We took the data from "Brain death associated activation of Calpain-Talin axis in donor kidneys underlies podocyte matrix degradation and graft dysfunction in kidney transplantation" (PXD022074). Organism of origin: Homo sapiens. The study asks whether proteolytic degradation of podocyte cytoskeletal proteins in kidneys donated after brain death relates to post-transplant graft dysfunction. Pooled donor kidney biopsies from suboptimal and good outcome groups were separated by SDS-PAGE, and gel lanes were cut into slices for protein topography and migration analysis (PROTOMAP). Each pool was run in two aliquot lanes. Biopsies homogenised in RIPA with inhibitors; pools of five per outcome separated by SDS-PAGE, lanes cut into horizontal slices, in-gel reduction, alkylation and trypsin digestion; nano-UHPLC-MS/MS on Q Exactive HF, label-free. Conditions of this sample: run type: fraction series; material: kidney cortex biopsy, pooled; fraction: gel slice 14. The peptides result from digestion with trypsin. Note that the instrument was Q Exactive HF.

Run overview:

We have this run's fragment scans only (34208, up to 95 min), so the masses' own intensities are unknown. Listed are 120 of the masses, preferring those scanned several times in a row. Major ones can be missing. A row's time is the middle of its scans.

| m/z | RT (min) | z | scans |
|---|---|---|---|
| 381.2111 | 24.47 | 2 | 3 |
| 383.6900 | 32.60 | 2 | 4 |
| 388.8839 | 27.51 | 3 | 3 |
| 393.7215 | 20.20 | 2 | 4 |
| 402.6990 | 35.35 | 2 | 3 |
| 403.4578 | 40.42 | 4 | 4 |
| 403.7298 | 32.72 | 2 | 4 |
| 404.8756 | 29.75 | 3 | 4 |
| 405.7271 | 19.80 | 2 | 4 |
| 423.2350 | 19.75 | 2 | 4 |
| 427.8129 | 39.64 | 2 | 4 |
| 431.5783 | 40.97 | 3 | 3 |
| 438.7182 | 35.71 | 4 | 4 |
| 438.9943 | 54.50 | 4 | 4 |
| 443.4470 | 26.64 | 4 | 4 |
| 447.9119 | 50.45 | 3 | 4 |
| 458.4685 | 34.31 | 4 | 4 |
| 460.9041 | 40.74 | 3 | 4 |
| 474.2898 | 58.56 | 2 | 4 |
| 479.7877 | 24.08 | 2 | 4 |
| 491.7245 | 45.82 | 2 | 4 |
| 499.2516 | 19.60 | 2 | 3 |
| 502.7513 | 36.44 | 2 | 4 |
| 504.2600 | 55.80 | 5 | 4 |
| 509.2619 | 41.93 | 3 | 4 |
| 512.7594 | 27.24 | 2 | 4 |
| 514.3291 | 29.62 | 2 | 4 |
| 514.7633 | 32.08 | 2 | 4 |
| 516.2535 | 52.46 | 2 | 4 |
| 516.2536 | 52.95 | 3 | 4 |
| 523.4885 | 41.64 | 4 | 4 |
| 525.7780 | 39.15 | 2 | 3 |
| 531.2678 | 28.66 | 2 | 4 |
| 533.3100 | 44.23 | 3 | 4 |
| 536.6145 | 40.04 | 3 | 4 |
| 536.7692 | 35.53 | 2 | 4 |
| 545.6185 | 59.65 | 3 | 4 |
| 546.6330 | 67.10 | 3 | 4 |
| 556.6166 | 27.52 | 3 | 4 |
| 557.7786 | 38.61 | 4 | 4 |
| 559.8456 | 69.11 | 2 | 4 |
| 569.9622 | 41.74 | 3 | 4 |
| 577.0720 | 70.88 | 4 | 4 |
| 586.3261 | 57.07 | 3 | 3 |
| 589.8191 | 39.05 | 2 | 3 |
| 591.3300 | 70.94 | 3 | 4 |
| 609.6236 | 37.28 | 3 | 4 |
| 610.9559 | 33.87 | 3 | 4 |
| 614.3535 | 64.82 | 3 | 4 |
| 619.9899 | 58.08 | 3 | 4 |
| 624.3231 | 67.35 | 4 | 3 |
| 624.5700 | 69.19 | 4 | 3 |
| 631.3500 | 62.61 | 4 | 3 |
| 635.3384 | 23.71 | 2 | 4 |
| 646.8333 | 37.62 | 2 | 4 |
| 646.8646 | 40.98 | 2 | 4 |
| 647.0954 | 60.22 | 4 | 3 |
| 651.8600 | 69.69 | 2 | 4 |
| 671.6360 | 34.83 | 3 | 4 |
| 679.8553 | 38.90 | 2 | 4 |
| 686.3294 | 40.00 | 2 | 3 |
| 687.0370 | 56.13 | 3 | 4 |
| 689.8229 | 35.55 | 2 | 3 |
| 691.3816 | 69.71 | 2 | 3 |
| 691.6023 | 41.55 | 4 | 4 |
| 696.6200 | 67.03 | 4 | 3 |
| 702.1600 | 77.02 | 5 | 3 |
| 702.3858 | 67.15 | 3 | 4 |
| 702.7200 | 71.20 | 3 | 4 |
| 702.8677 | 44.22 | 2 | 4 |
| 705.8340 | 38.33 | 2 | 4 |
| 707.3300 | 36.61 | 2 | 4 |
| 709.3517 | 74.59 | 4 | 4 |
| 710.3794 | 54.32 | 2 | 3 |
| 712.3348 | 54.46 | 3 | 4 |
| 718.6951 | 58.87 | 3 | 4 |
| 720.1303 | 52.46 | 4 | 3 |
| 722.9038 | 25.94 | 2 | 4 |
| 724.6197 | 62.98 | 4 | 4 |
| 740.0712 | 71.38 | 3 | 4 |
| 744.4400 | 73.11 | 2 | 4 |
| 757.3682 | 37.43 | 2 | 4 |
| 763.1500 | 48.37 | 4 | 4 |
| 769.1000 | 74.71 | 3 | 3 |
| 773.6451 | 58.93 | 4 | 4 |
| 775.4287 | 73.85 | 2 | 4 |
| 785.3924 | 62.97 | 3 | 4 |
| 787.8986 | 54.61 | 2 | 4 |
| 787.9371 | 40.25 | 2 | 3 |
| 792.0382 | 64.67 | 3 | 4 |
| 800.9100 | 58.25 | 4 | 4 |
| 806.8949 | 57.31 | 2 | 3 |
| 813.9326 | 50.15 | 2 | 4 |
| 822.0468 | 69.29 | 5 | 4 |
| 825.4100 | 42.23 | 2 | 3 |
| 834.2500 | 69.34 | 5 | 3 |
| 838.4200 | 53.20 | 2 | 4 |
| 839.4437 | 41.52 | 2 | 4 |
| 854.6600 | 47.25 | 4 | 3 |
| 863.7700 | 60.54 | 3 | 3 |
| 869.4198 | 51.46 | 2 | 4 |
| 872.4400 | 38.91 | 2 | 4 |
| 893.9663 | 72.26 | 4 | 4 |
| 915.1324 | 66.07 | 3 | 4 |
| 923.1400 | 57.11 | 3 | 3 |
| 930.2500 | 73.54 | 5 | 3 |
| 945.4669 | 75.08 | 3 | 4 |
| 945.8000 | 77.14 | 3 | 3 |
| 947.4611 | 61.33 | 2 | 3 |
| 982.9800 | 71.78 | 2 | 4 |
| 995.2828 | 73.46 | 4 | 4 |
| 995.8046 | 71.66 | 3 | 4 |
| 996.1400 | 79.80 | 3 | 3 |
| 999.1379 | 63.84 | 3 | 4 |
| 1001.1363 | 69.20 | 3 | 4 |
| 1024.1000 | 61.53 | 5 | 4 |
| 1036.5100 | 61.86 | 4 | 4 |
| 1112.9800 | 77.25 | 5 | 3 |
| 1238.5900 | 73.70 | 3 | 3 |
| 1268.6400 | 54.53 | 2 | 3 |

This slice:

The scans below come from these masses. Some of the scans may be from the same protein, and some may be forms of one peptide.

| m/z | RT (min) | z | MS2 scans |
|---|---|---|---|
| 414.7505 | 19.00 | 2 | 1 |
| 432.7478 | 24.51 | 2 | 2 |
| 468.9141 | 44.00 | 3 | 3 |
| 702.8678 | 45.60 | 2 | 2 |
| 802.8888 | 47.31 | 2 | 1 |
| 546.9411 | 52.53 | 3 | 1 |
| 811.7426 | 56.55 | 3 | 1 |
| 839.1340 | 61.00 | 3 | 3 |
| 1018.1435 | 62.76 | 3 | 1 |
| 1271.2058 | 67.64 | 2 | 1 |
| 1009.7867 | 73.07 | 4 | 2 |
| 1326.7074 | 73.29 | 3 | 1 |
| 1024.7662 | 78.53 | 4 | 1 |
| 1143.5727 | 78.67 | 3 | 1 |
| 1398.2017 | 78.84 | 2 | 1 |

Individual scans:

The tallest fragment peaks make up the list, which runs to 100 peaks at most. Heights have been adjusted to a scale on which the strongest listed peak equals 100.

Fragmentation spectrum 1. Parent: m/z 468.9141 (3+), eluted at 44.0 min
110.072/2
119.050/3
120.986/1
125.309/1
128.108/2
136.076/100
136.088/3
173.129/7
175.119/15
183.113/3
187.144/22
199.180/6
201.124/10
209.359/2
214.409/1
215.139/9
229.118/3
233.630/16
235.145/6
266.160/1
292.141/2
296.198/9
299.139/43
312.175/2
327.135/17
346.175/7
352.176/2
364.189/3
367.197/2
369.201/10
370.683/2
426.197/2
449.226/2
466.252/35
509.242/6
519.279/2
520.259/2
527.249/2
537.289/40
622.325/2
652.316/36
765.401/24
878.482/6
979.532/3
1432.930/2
Assignments:
y1+ 175.119
y2+ 312.175
y3+ 369.201
y4+ 466.252
y4++ 233.630
y5+ 537.289
y6+ 652.316
y7+ 765.401
y8+ 878.482
y9+ 979.532
b2+ 327.135
b4+ 527.249
y3-NH3+ 352.176
y4-NH3+ 449.226
y5-NH3+ 520.259
b4-H2O+ 509.242
b5-H2O+ 622.325
a2+ 299.139
internal VT-CO 173.129
internal VT-H2O 183.113
internal TI-CO 187.144
internal VT 201.124
internal TI 215.139
internal ID 229.118
internal PGH 292.141
internal YVT-H2O 346.175
internal YVT 364.189
Imm-H 110.072
Imm-Y 136.076
Proposed sequence: YYVTIIDAPGHR
Est. probability: 0.99

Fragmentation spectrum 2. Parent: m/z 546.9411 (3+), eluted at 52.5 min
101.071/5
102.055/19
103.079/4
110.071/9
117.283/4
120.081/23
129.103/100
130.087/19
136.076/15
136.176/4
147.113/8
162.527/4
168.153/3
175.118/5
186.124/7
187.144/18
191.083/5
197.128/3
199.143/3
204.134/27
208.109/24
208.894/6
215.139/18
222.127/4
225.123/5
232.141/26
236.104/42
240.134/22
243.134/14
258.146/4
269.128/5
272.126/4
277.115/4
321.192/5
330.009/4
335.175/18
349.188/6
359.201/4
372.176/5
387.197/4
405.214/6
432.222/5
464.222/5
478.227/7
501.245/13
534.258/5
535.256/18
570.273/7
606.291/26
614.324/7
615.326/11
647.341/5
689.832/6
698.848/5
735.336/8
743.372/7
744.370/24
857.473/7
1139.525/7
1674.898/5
Assignments:
y1+ 147.113
y2+ 204.134
y3+ 335.175
y4+ 464.222
y5+ 535.256
y6+ 606.291
y7+ 735.336
y8++ 432.222
y10+ 1139.525
y10++ 570.273
y12++ 698.848
b2+ 243.134
b3+ 372.176
b5+ 647.341
y1-H2O+ 129.103
y1-NH3+ 130.087
y2-H2O+ 186.124
y12-H2O++ 689.832
b2-H2O+ 225.123
a1+ 102.055
a2+ 215.139
internal EAA 272.126
internal EKF 405.214
internal EKFE 534.258
Imm-F 120.081
Proposed sequence: [Formyl]-TIEKFEKEAAEMGK
Est. probability: 0.80
Close rivals: T[Formyl]IEKFEKEAAEMGK [0.05]

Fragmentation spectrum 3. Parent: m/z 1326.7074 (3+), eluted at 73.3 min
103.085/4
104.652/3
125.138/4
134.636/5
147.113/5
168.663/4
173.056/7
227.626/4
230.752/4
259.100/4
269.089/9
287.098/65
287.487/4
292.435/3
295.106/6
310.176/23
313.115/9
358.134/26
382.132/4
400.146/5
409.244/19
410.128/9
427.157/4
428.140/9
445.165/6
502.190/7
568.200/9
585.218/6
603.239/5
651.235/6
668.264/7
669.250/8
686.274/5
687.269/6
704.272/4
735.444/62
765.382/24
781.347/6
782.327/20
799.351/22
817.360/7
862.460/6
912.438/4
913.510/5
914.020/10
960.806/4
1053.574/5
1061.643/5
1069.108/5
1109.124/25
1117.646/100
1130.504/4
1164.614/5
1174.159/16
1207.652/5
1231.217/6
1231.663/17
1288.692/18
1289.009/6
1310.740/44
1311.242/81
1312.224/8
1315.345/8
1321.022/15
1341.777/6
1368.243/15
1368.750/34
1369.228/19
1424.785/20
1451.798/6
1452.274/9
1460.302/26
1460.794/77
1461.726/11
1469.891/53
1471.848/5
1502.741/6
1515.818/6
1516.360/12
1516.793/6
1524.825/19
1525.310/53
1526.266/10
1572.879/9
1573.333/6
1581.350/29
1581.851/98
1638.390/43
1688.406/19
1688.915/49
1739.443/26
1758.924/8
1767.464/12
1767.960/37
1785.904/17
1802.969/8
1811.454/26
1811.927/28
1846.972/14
Assignments:
y1+ 147.113
y2+ 310.176
y3+ 409.244
y7+ 862.460
y11+ 1341.777
y12+ 1469.891
y12++ 735.444
y18++ 1069.108
y19++ 1117.646
y20++ 1174.159
y22++ 1310.740
y23++ 1368.243
y24++ 1424.785
y25++ 1460.302
y26++ 1524.825
y27++ 1581.350
y29++ 1688.406
y31++ 1767.464
b2+ 173.056
b3+ 287.098
b4+ 358.134
b5+ 445.165
b6+ 502.190
b7+ 603.239
b8+ 704.272
b9+ 817.360
y19-NH3++ 1109.124
y25-NH3++ 1451.798
y26-H2O++ 1515.818
y27-NH3++ 1572.879
b3-H2O+ 269.089
b5-H2O+ 427.157
b5-NH3+ 428.140
b7-H2O+ 585.218
b8-H2O+ 686.274
b8-NH3+ 687.269
b9-H2O+ 799.351
b10-H2O+ 912.438
a3+ 259.100
precursor-NH3+++ 1321.022
y22++ iso1 1311.242
y23++ iso1 1368.750
y25++ iso1 1460.794
y27++ iso1 1581.851
y29++ iso1 1688.915
y31++ iso1 1767.960
Proposed sequence: DGNASGTTLLEALDC[Carbamidomethyl]ILPPTRPTDKPLRLPLQDVYK
Est. probability: 0.99

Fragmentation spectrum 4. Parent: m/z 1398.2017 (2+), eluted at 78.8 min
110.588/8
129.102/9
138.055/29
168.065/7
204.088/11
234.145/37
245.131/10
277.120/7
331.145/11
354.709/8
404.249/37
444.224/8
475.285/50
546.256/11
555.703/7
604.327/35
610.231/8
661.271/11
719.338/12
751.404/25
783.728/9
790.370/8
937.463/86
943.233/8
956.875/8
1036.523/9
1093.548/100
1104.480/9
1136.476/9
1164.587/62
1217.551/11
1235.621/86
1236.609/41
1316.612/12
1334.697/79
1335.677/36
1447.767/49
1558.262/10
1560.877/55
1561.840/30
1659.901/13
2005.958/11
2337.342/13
Assignments:
y2+ 234.145
y4+ 404.249
y5+ 475.285
y6+ 604.327
y7+ 751.404
y9+ 937.463
y10+ 1036.523
y11+ 1093.548
y12+ 1164.587
y13+ 1235.621
y14+ 1334.697
y15+ 1447.767
y16+ 1560.877
y17+ 1659.901
b2+ 245.131
b7+ 719.338
b8+ 790.370
b11+ 1136.476
y1-H2O+ 129.102
internal EF 277.120
internal C[Carbamidomethyl]AV 331.145
internal C[Carbamidomethyl]AVL 444.224
Proposed sequence: MITGTSQADC[Carbamidomethyl]AVLIVAAGVGEFEAGISK
Est. probability: 0.99

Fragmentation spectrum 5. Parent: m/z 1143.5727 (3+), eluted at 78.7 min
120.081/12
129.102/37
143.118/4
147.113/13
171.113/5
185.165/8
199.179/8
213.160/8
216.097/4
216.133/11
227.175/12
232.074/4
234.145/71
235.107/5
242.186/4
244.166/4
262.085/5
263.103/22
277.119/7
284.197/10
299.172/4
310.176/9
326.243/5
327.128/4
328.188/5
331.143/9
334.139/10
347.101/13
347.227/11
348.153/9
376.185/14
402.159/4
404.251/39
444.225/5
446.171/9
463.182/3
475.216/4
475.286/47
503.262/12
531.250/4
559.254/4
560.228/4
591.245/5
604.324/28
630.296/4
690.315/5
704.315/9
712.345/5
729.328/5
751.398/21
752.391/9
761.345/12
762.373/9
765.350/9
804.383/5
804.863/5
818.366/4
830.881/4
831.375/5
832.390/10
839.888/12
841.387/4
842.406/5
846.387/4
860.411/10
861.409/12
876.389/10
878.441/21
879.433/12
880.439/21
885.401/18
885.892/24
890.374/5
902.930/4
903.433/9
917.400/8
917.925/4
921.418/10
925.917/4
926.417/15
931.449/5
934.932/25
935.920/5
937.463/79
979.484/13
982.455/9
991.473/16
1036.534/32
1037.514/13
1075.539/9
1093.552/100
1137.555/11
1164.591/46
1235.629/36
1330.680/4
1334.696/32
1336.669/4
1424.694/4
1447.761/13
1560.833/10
Against scan 4, the neutral mass is about 633.31 Da heavier. Shared peaks include scan 4's y7+, y9+, y10+, y11+, y12+, y13+, y14+ and y15+. Shifted by that mass: scan 4's b2+ to 878.441 (b7+ here).
Assignments:
y1+ 147.113
y2+ 234.145
y3+ 347.227
y4+ 404.251
y5+ 475.286
y6+ 604.324
y7+ 751.398
y8+ 880.439
y9+ 937.463
y10+ 1036.534
y11+ 1093.552
y12+ 1164.591
y13+ 1235.629
y14+ 1334.696
y15+ 1447.761
b2+ 263.103
b3+ 376.185
b6+ 765.350
b7+ 878.441
b8+ 979.484
b10+ 1137.555
b13++ 712.345
b16++ 885.401
b17++ 934.932
b18++ 991.473
y1-H2O+ 129.102
y2-H2O+ 216.133
y11-H2O+ 1075.539
b7-NH3+ 861.409
b14-NH3++ 761.345
b16-H2O++ 876.389
b17-H2O++ 925.917
b17-NH3++ 926.417
b18-H2O++ 982.455
a2+ 235.107
internal AV-CO 143.118
internal AV 171.113
internal VL-CO 185.165
internal LI-CO 199.179
internal VL 213.160
internal SQ 216.097
internal LI 227.175
internal C[Carbamidomethyl]A 232.074
internal IK 242.186
internal NM[Oxidation] 262.085
internal EF 277.119
internal AVL 284.197
internal VAAG 299.172
internal VLI 326.243
internal C[Carbamidomethyl]AV 331.143
internal GEF 334.139
internal ADC[Carbamidomethyl] 347.101
internal FEA 348.153
internal SQAD 402.159
internal C[Carbamidomethyl]AVL 444.225
internal DC[Carbamidomethyl]AV 446.171
internal GEFE 463.182
internal IKNM[Oxidation] 503.262
Imm-F 120.081
Proposed sequence: DFIKNM[Oxidation]ITGTSQADC[Carbamidomethyl]AVLIVAAGVGEFEAGISK
Est. probability: 0.99

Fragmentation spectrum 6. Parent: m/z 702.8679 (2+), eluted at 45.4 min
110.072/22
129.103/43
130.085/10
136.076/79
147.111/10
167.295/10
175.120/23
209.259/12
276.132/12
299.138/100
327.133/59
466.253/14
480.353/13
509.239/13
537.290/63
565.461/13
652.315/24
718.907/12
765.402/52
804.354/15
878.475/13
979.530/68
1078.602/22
The same neutral mass as scan 1, in a different charge state. Shared peaks include that scan's b2+, y1+, y4+, y5+, y6+, y7+, y8+ and y9+.
Assignments:
y1+ 175.120
y4+ 466.253
y5+ 537.290
y6+ 652.315
y7+ 765.402
y8+ 878.475
y9+ 979.530
y10+ 1078.602
b2+ 327.133
b4-H2O+ 509.239
a2+ 299.138
Imm-H 110.072
Imm-Y 136.076
Proposed sequence: YYVTIIDAPGHR
Est. probability: 0.99

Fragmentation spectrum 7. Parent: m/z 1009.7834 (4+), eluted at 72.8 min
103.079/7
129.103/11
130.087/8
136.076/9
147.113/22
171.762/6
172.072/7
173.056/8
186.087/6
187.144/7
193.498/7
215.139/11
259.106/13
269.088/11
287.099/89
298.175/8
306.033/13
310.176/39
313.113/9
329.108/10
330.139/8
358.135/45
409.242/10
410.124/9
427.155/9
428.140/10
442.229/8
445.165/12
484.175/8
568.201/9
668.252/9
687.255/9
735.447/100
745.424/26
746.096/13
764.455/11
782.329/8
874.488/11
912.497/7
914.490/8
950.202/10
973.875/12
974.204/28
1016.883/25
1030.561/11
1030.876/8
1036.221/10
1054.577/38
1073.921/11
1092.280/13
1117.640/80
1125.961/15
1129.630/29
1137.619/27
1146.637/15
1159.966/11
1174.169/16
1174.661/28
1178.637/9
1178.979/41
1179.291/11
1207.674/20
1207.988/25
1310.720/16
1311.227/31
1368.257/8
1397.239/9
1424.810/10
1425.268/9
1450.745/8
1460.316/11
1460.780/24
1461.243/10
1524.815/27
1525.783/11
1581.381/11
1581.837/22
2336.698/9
Assignments: -
Proposed sequence: no reliable match

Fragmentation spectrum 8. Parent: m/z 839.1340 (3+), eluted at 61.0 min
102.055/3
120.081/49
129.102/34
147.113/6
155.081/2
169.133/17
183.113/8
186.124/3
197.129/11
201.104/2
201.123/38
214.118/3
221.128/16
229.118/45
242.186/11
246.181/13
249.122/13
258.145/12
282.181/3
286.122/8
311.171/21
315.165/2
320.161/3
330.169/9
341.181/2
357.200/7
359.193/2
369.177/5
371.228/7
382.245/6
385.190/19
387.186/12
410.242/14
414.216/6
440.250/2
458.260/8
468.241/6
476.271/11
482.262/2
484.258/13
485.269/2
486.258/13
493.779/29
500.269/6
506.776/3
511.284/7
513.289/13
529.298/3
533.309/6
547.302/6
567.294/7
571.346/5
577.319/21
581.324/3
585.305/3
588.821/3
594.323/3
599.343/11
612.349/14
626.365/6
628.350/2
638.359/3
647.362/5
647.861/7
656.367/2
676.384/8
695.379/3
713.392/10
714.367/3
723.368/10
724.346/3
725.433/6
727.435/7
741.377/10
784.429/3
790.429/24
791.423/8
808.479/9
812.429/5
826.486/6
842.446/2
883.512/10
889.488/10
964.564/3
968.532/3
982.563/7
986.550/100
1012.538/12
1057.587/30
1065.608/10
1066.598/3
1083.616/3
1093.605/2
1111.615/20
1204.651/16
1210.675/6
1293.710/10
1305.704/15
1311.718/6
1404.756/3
Assignments:
y1+ 147.113
y2+ 246.181
y4+ 476.271
y5+ 577.319
y6+ 676.384
y7+ 790.429
y8+ 889.488
y9+ 986.550
y9++ 493.779
y10+ 1057.587
y10++ 529.298
y11+ 1204.651
y12+ 1305.704
y13+ 1404.756
y21++ 1093.605
b2+ 229.118
b3+ 330.169
b4+ 387.186
b5+ 486.258
b6+ 599.343
b7+ 727.435
b10+ 1012.538
b10++ 506.776
b11+ 1111.615
b12+ 1210.675
b13+ 1311.718
b13++ 656.367
y1-H2O+ 129.102
y4-H2O+ 458.260
y9-H2O+ 968.532
y9-NH3++ 485.269
y11-NH3++ 594.323
b4-H2O+ 369.177
b5-H2O+ 468.241
b6-H2O+ 581.324
b11-H2O++ 547.302
b13-H2O+ 1293.710
b13-H2O++ 647.362
b13-NH3++ 647.861
a2+ 201.123
a4+ 359.193
a6+ 571.346
a11+ 1083.616
internal PG 155.081
internal PV-CO 169.133
internal VN-CO 186.124
internal PV 197.129
internal VN 214.118
internal TF-CO 221.128
internal LK 242.186
internal TF 249.122
internal TGV 258.145
internal PGM 286.122
internal PVN 311.171
internal NVT 315.165
internal TFA 320.161
internal TGVL 371.228
internal PGMV 385.190
internal PVNV 410.242
internal KPGM 414.216
internal PGMVV 484.258
internal PVNVT 511.284
internal PGMVVT 585.305
Imm-E 102.055
Imm-F 120.081
Proposed sequence: VETGVLKPGMVVTFAPVNVTTEVK
Est. probability: 0.99

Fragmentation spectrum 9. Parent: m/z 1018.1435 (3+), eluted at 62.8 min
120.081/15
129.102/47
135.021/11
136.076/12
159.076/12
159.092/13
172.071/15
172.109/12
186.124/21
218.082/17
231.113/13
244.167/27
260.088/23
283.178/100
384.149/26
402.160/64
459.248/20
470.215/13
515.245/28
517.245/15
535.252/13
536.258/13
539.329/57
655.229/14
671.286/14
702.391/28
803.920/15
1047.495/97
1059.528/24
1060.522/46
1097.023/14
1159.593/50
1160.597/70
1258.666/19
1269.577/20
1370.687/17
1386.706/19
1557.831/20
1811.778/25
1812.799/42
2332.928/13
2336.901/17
Assignments:
y5+ 539.329
y6+ 702.391
y15+ 1811.778
y18++ 1047.495
y19++ 1097.023
y22++ 1269.577
b3+ 260.088
b5+ 402.160
b6+ 515.245
b5-H2O+ 384.149
internal PGK 283.178
Imm-F 120.081
Imm-Y 136.076
Proposed sequence: SGDAAIVDMVPGKPMC[Carbamidomethyl]VESFSD[Carbamidomethyl]YPPLGR
Est. probability: 0.15
Close rivals: SGDAAIVDMVPGKPMC[Carbamidomethyl]VE[Carbamidomethyl]SFSDYPPLGR [0.10]; SGDAAIVDMVPGKPM[Carbamidomethyl]C[Carbamidomethyl]VESFSDYPPLGR [0.10]

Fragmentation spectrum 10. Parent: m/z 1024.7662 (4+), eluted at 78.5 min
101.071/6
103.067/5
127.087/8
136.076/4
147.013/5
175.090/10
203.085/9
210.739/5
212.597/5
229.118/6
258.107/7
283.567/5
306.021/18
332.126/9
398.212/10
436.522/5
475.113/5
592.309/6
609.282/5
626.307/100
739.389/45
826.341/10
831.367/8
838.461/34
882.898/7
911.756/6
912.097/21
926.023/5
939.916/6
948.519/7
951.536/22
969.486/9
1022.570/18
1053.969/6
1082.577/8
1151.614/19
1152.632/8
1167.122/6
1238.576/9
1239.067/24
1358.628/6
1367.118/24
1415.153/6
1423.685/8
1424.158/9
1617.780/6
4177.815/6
Assignments:
y3+ 398.212
y5+ 626.307
y6+ 739.389
y7+ 838.461
y8+ 951.536
y9+ 1022.570
y10+ 1151.614
b2+ 203.085
b3+ 332.126
b7+ 831.367
b14++ 826.341
b15++ 882.898
b17++ 939.916
b19++ 1053.969
b22++ 1238.576
b24++ 1367.118
b24+++ 911.756
b25++ 1423.685
y5-NH3+ 609.282
b24-NH3++ 1358.628
b25-NH3++ 1415.153
a2+ 175.090
internal EV 229.118
internal EQ 258.107
Imm-Q 101.071
Imm-Y 136.076
b22++ iso1 1239.067
Proposed sequence: AMEVDERPTEQYSDIGGLDKQIQELVEAIVLPMNHK
Est. probability: 0.90

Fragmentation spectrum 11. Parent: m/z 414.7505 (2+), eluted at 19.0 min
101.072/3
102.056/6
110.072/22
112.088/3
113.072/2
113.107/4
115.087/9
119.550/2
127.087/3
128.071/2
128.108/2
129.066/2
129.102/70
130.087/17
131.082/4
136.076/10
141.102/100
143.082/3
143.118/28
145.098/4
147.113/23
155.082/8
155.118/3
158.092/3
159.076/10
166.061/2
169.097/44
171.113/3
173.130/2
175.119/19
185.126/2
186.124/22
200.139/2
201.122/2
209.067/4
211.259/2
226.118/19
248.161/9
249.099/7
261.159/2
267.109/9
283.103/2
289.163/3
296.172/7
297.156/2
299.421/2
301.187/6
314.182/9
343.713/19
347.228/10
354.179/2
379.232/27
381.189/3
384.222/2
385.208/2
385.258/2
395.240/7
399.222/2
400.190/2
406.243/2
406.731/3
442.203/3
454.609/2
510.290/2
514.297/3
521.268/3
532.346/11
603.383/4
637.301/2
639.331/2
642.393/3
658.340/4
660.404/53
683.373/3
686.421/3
Assignments: -
Proposed sequence: none found

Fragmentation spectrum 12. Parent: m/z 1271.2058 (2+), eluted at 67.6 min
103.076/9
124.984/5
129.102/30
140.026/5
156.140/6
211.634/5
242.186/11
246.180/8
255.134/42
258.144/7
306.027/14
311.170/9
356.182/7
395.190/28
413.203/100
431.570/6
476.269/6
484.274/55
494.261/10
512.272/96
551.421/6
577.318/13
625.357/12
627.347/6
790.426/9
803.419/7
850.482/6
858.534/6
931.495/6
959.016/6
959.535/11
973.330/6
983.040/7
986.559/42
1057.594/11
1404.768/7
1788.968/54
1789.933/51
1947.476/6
Against scan 8, this peptide measures about 26.02 Da heavier. The peaks in common include that scan's y2+, y4+, y5+, y7+, y9+, y10+ and y13+. Moved by the same mass: that scan's b2+ to 255.134, b3+ to 356.182, b4+ to 413.203, b5+ to 512.272, b6+ to 625.357.
Assignments:
y2+ 246.180
y4+ 476.269
y5+ 577.318
y7+ 790.426
y9+ 986.559
y10+ 1057.594
y13+ 1404.768
y17+ 1788.968
y18++ 959.016
b2+ 255.134
b3+ 356.182
b4+ 413.203
b5+ 512.272
b6+ 625.357
b19++ 983.040
y1-H2O+ 129.102
b4-H2O+ 395.190
b5-H2O+ 494.261
a5+ 484.274
internal LK 242.186
internal TGV 258.144
internal PVN 311.170
Proposed sequence: [Delta:H(2)C(2)]-VETGVLKPGMVVTFAPVNVTTEVK
Est. probability: 0.90

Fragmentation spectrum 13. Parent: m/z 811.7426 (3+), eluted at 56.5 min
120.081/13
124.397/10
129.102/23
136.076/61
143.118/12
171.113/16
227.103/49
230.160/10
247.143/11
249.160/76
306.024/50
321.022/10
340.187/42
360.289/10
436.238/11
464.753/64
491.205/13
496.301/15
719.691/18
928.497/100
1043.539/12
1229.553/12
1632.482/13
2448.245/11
Assignments:
y4+ 496.301
y8+ 928.497
y8++ 464.753
y9+ 1043.539
y19+++ 719.691
a2+ 249.160
internal PE 227.103
internal LPE 340.187
Imm-F 120.081
Imm-Y 136.076
Proposed sequence: YLPELMAEKDSLDPSFTHALR
Est. probability: 0.60

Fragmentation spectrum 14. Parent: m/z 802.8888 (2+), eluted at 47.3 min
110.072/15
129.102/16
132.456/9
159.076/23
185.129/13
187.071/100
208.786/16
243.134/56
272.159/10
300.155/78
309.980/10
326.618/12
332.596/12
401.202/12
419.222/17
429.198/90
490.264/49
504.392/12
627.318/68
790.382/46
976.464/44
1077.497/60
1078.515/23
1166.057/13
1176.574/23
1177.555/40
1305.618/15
Assignments:
y4+ 419.222
y5+ 490.264
y6+ 627.318
y7+ 790.382
y8+ 976.464
y9+ 1077.497
y10+ 1176.574
y11+ 1305.618
b2+ 187.071
b3+ 300.155
b4+ 429.198
y1-H2O+ 129.102
a2+ 159.076
a3+ 272.159
a4+ 401.202
internal AL 185.129
internal LE 243.134
Imm-H 110.072
Proposed sequence: DALEVTWYHAANSK
Est. probability: 0.99

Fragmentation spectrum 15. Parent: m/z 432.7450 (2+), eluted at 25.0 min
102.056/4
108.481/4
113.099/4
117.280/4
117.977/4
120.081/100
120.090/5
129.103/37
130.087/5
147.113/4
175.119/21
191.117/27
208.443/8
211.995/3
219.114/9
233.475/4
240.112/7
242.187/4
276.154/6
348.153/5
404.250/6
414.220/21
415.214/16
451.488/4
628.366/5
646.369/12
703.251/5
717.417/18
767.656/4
Assignments:
y1+ 147.113
y2+ 276.154
y3+ 404.250
y5+ 646.369
y6+ 717.417
b2+ 219.114
b3+ 348.153
y1-H2O+ 129.103
y1-NH3+ 130.087
y5-H2O+ 628.366
a2+ 191.117
internal LK 242.187
Imm-E 102.056
Imm-F 120.081
Proposed sequence: FAELKEK
Est. probability: 0.99

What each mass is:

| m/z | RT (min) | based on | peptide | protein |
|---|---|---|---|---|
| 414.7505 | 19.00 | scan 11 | unknown | - |
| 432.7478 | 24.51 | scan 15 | FAELKEK | EEF1A1 (or a close relative) |
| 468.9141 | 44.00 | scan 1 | YYVTIIDAPGHR | EEF1A1 (or a close relative) |
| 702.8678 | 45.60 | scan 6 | YYVTIIDAPGHR | EEF1A1 (or a close relative) |
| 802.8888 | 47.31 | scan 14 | DALEVTWYHAANSK | FAM151A |
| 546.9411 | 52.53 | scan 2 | [Formyl]-TIEKFEKEAAEMGK (site uncertain) | EEF1A1 (or a close relative) |
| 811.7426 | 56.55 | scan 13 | YLPELMAEKDSLDPSFTHALR (uncertain) | KHDRBS3, if the peptide is right |
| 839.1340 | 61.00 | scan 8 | VETGVLKPGMVVTFAPVNVTTEVK | EEF1A1 (or a close relative) |
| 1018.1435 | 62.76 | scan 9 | SGDAAIVDMVPGKPMC[Carbamidomethyl]VESFSD[Carbamidomethyl]YPPLGR (only a guess) | EEF1A1 (or a close relative), if the peptide is right |
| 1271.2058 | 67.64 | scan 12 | [Delta:H(2)C(2)]-VETGVLKPGMVVTFAPVNVTTEVK | EEF1A1 (or a close relative) |
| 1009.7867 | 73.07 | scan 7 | unknown | - |
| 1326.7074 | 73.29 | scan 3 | DGNASGTTLLEALDC[Carbamidomethyl]ILPPTRPTDKPLRLPLQDVYK | EEF1A1 (or a close relative) |
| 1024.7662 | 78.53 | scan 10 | AMEVDERPTEQYSDIGGLDKQIQELVEAIVLPMNHK | PSMC3 |
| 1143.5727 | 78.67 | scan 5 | DFIKNM[Oxidation]ITGTSQADC[Carbamidomethyl]AVLIVAAGVGEFEAGISK | EEF1A1 (or a close relative) |
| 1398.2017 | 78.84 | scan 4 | MITGTSQADC[Carbamidomethyl]AVLIVAAGVGEFEAGISK | EEF1A1 (or a close relative) |

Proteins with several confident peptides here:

- Scans 1, 2, 3, 4, 5, 6, 8, 12 and 15: 7 peptides of Elongation factor 1-alpha 1 (EEF1A1, P68104). These scans cover residues 38-51, 85-129, 220-255, 267-290 and 372-378 of its 462 residues. Each could also come from a close relative. Scan 9 may belong here too.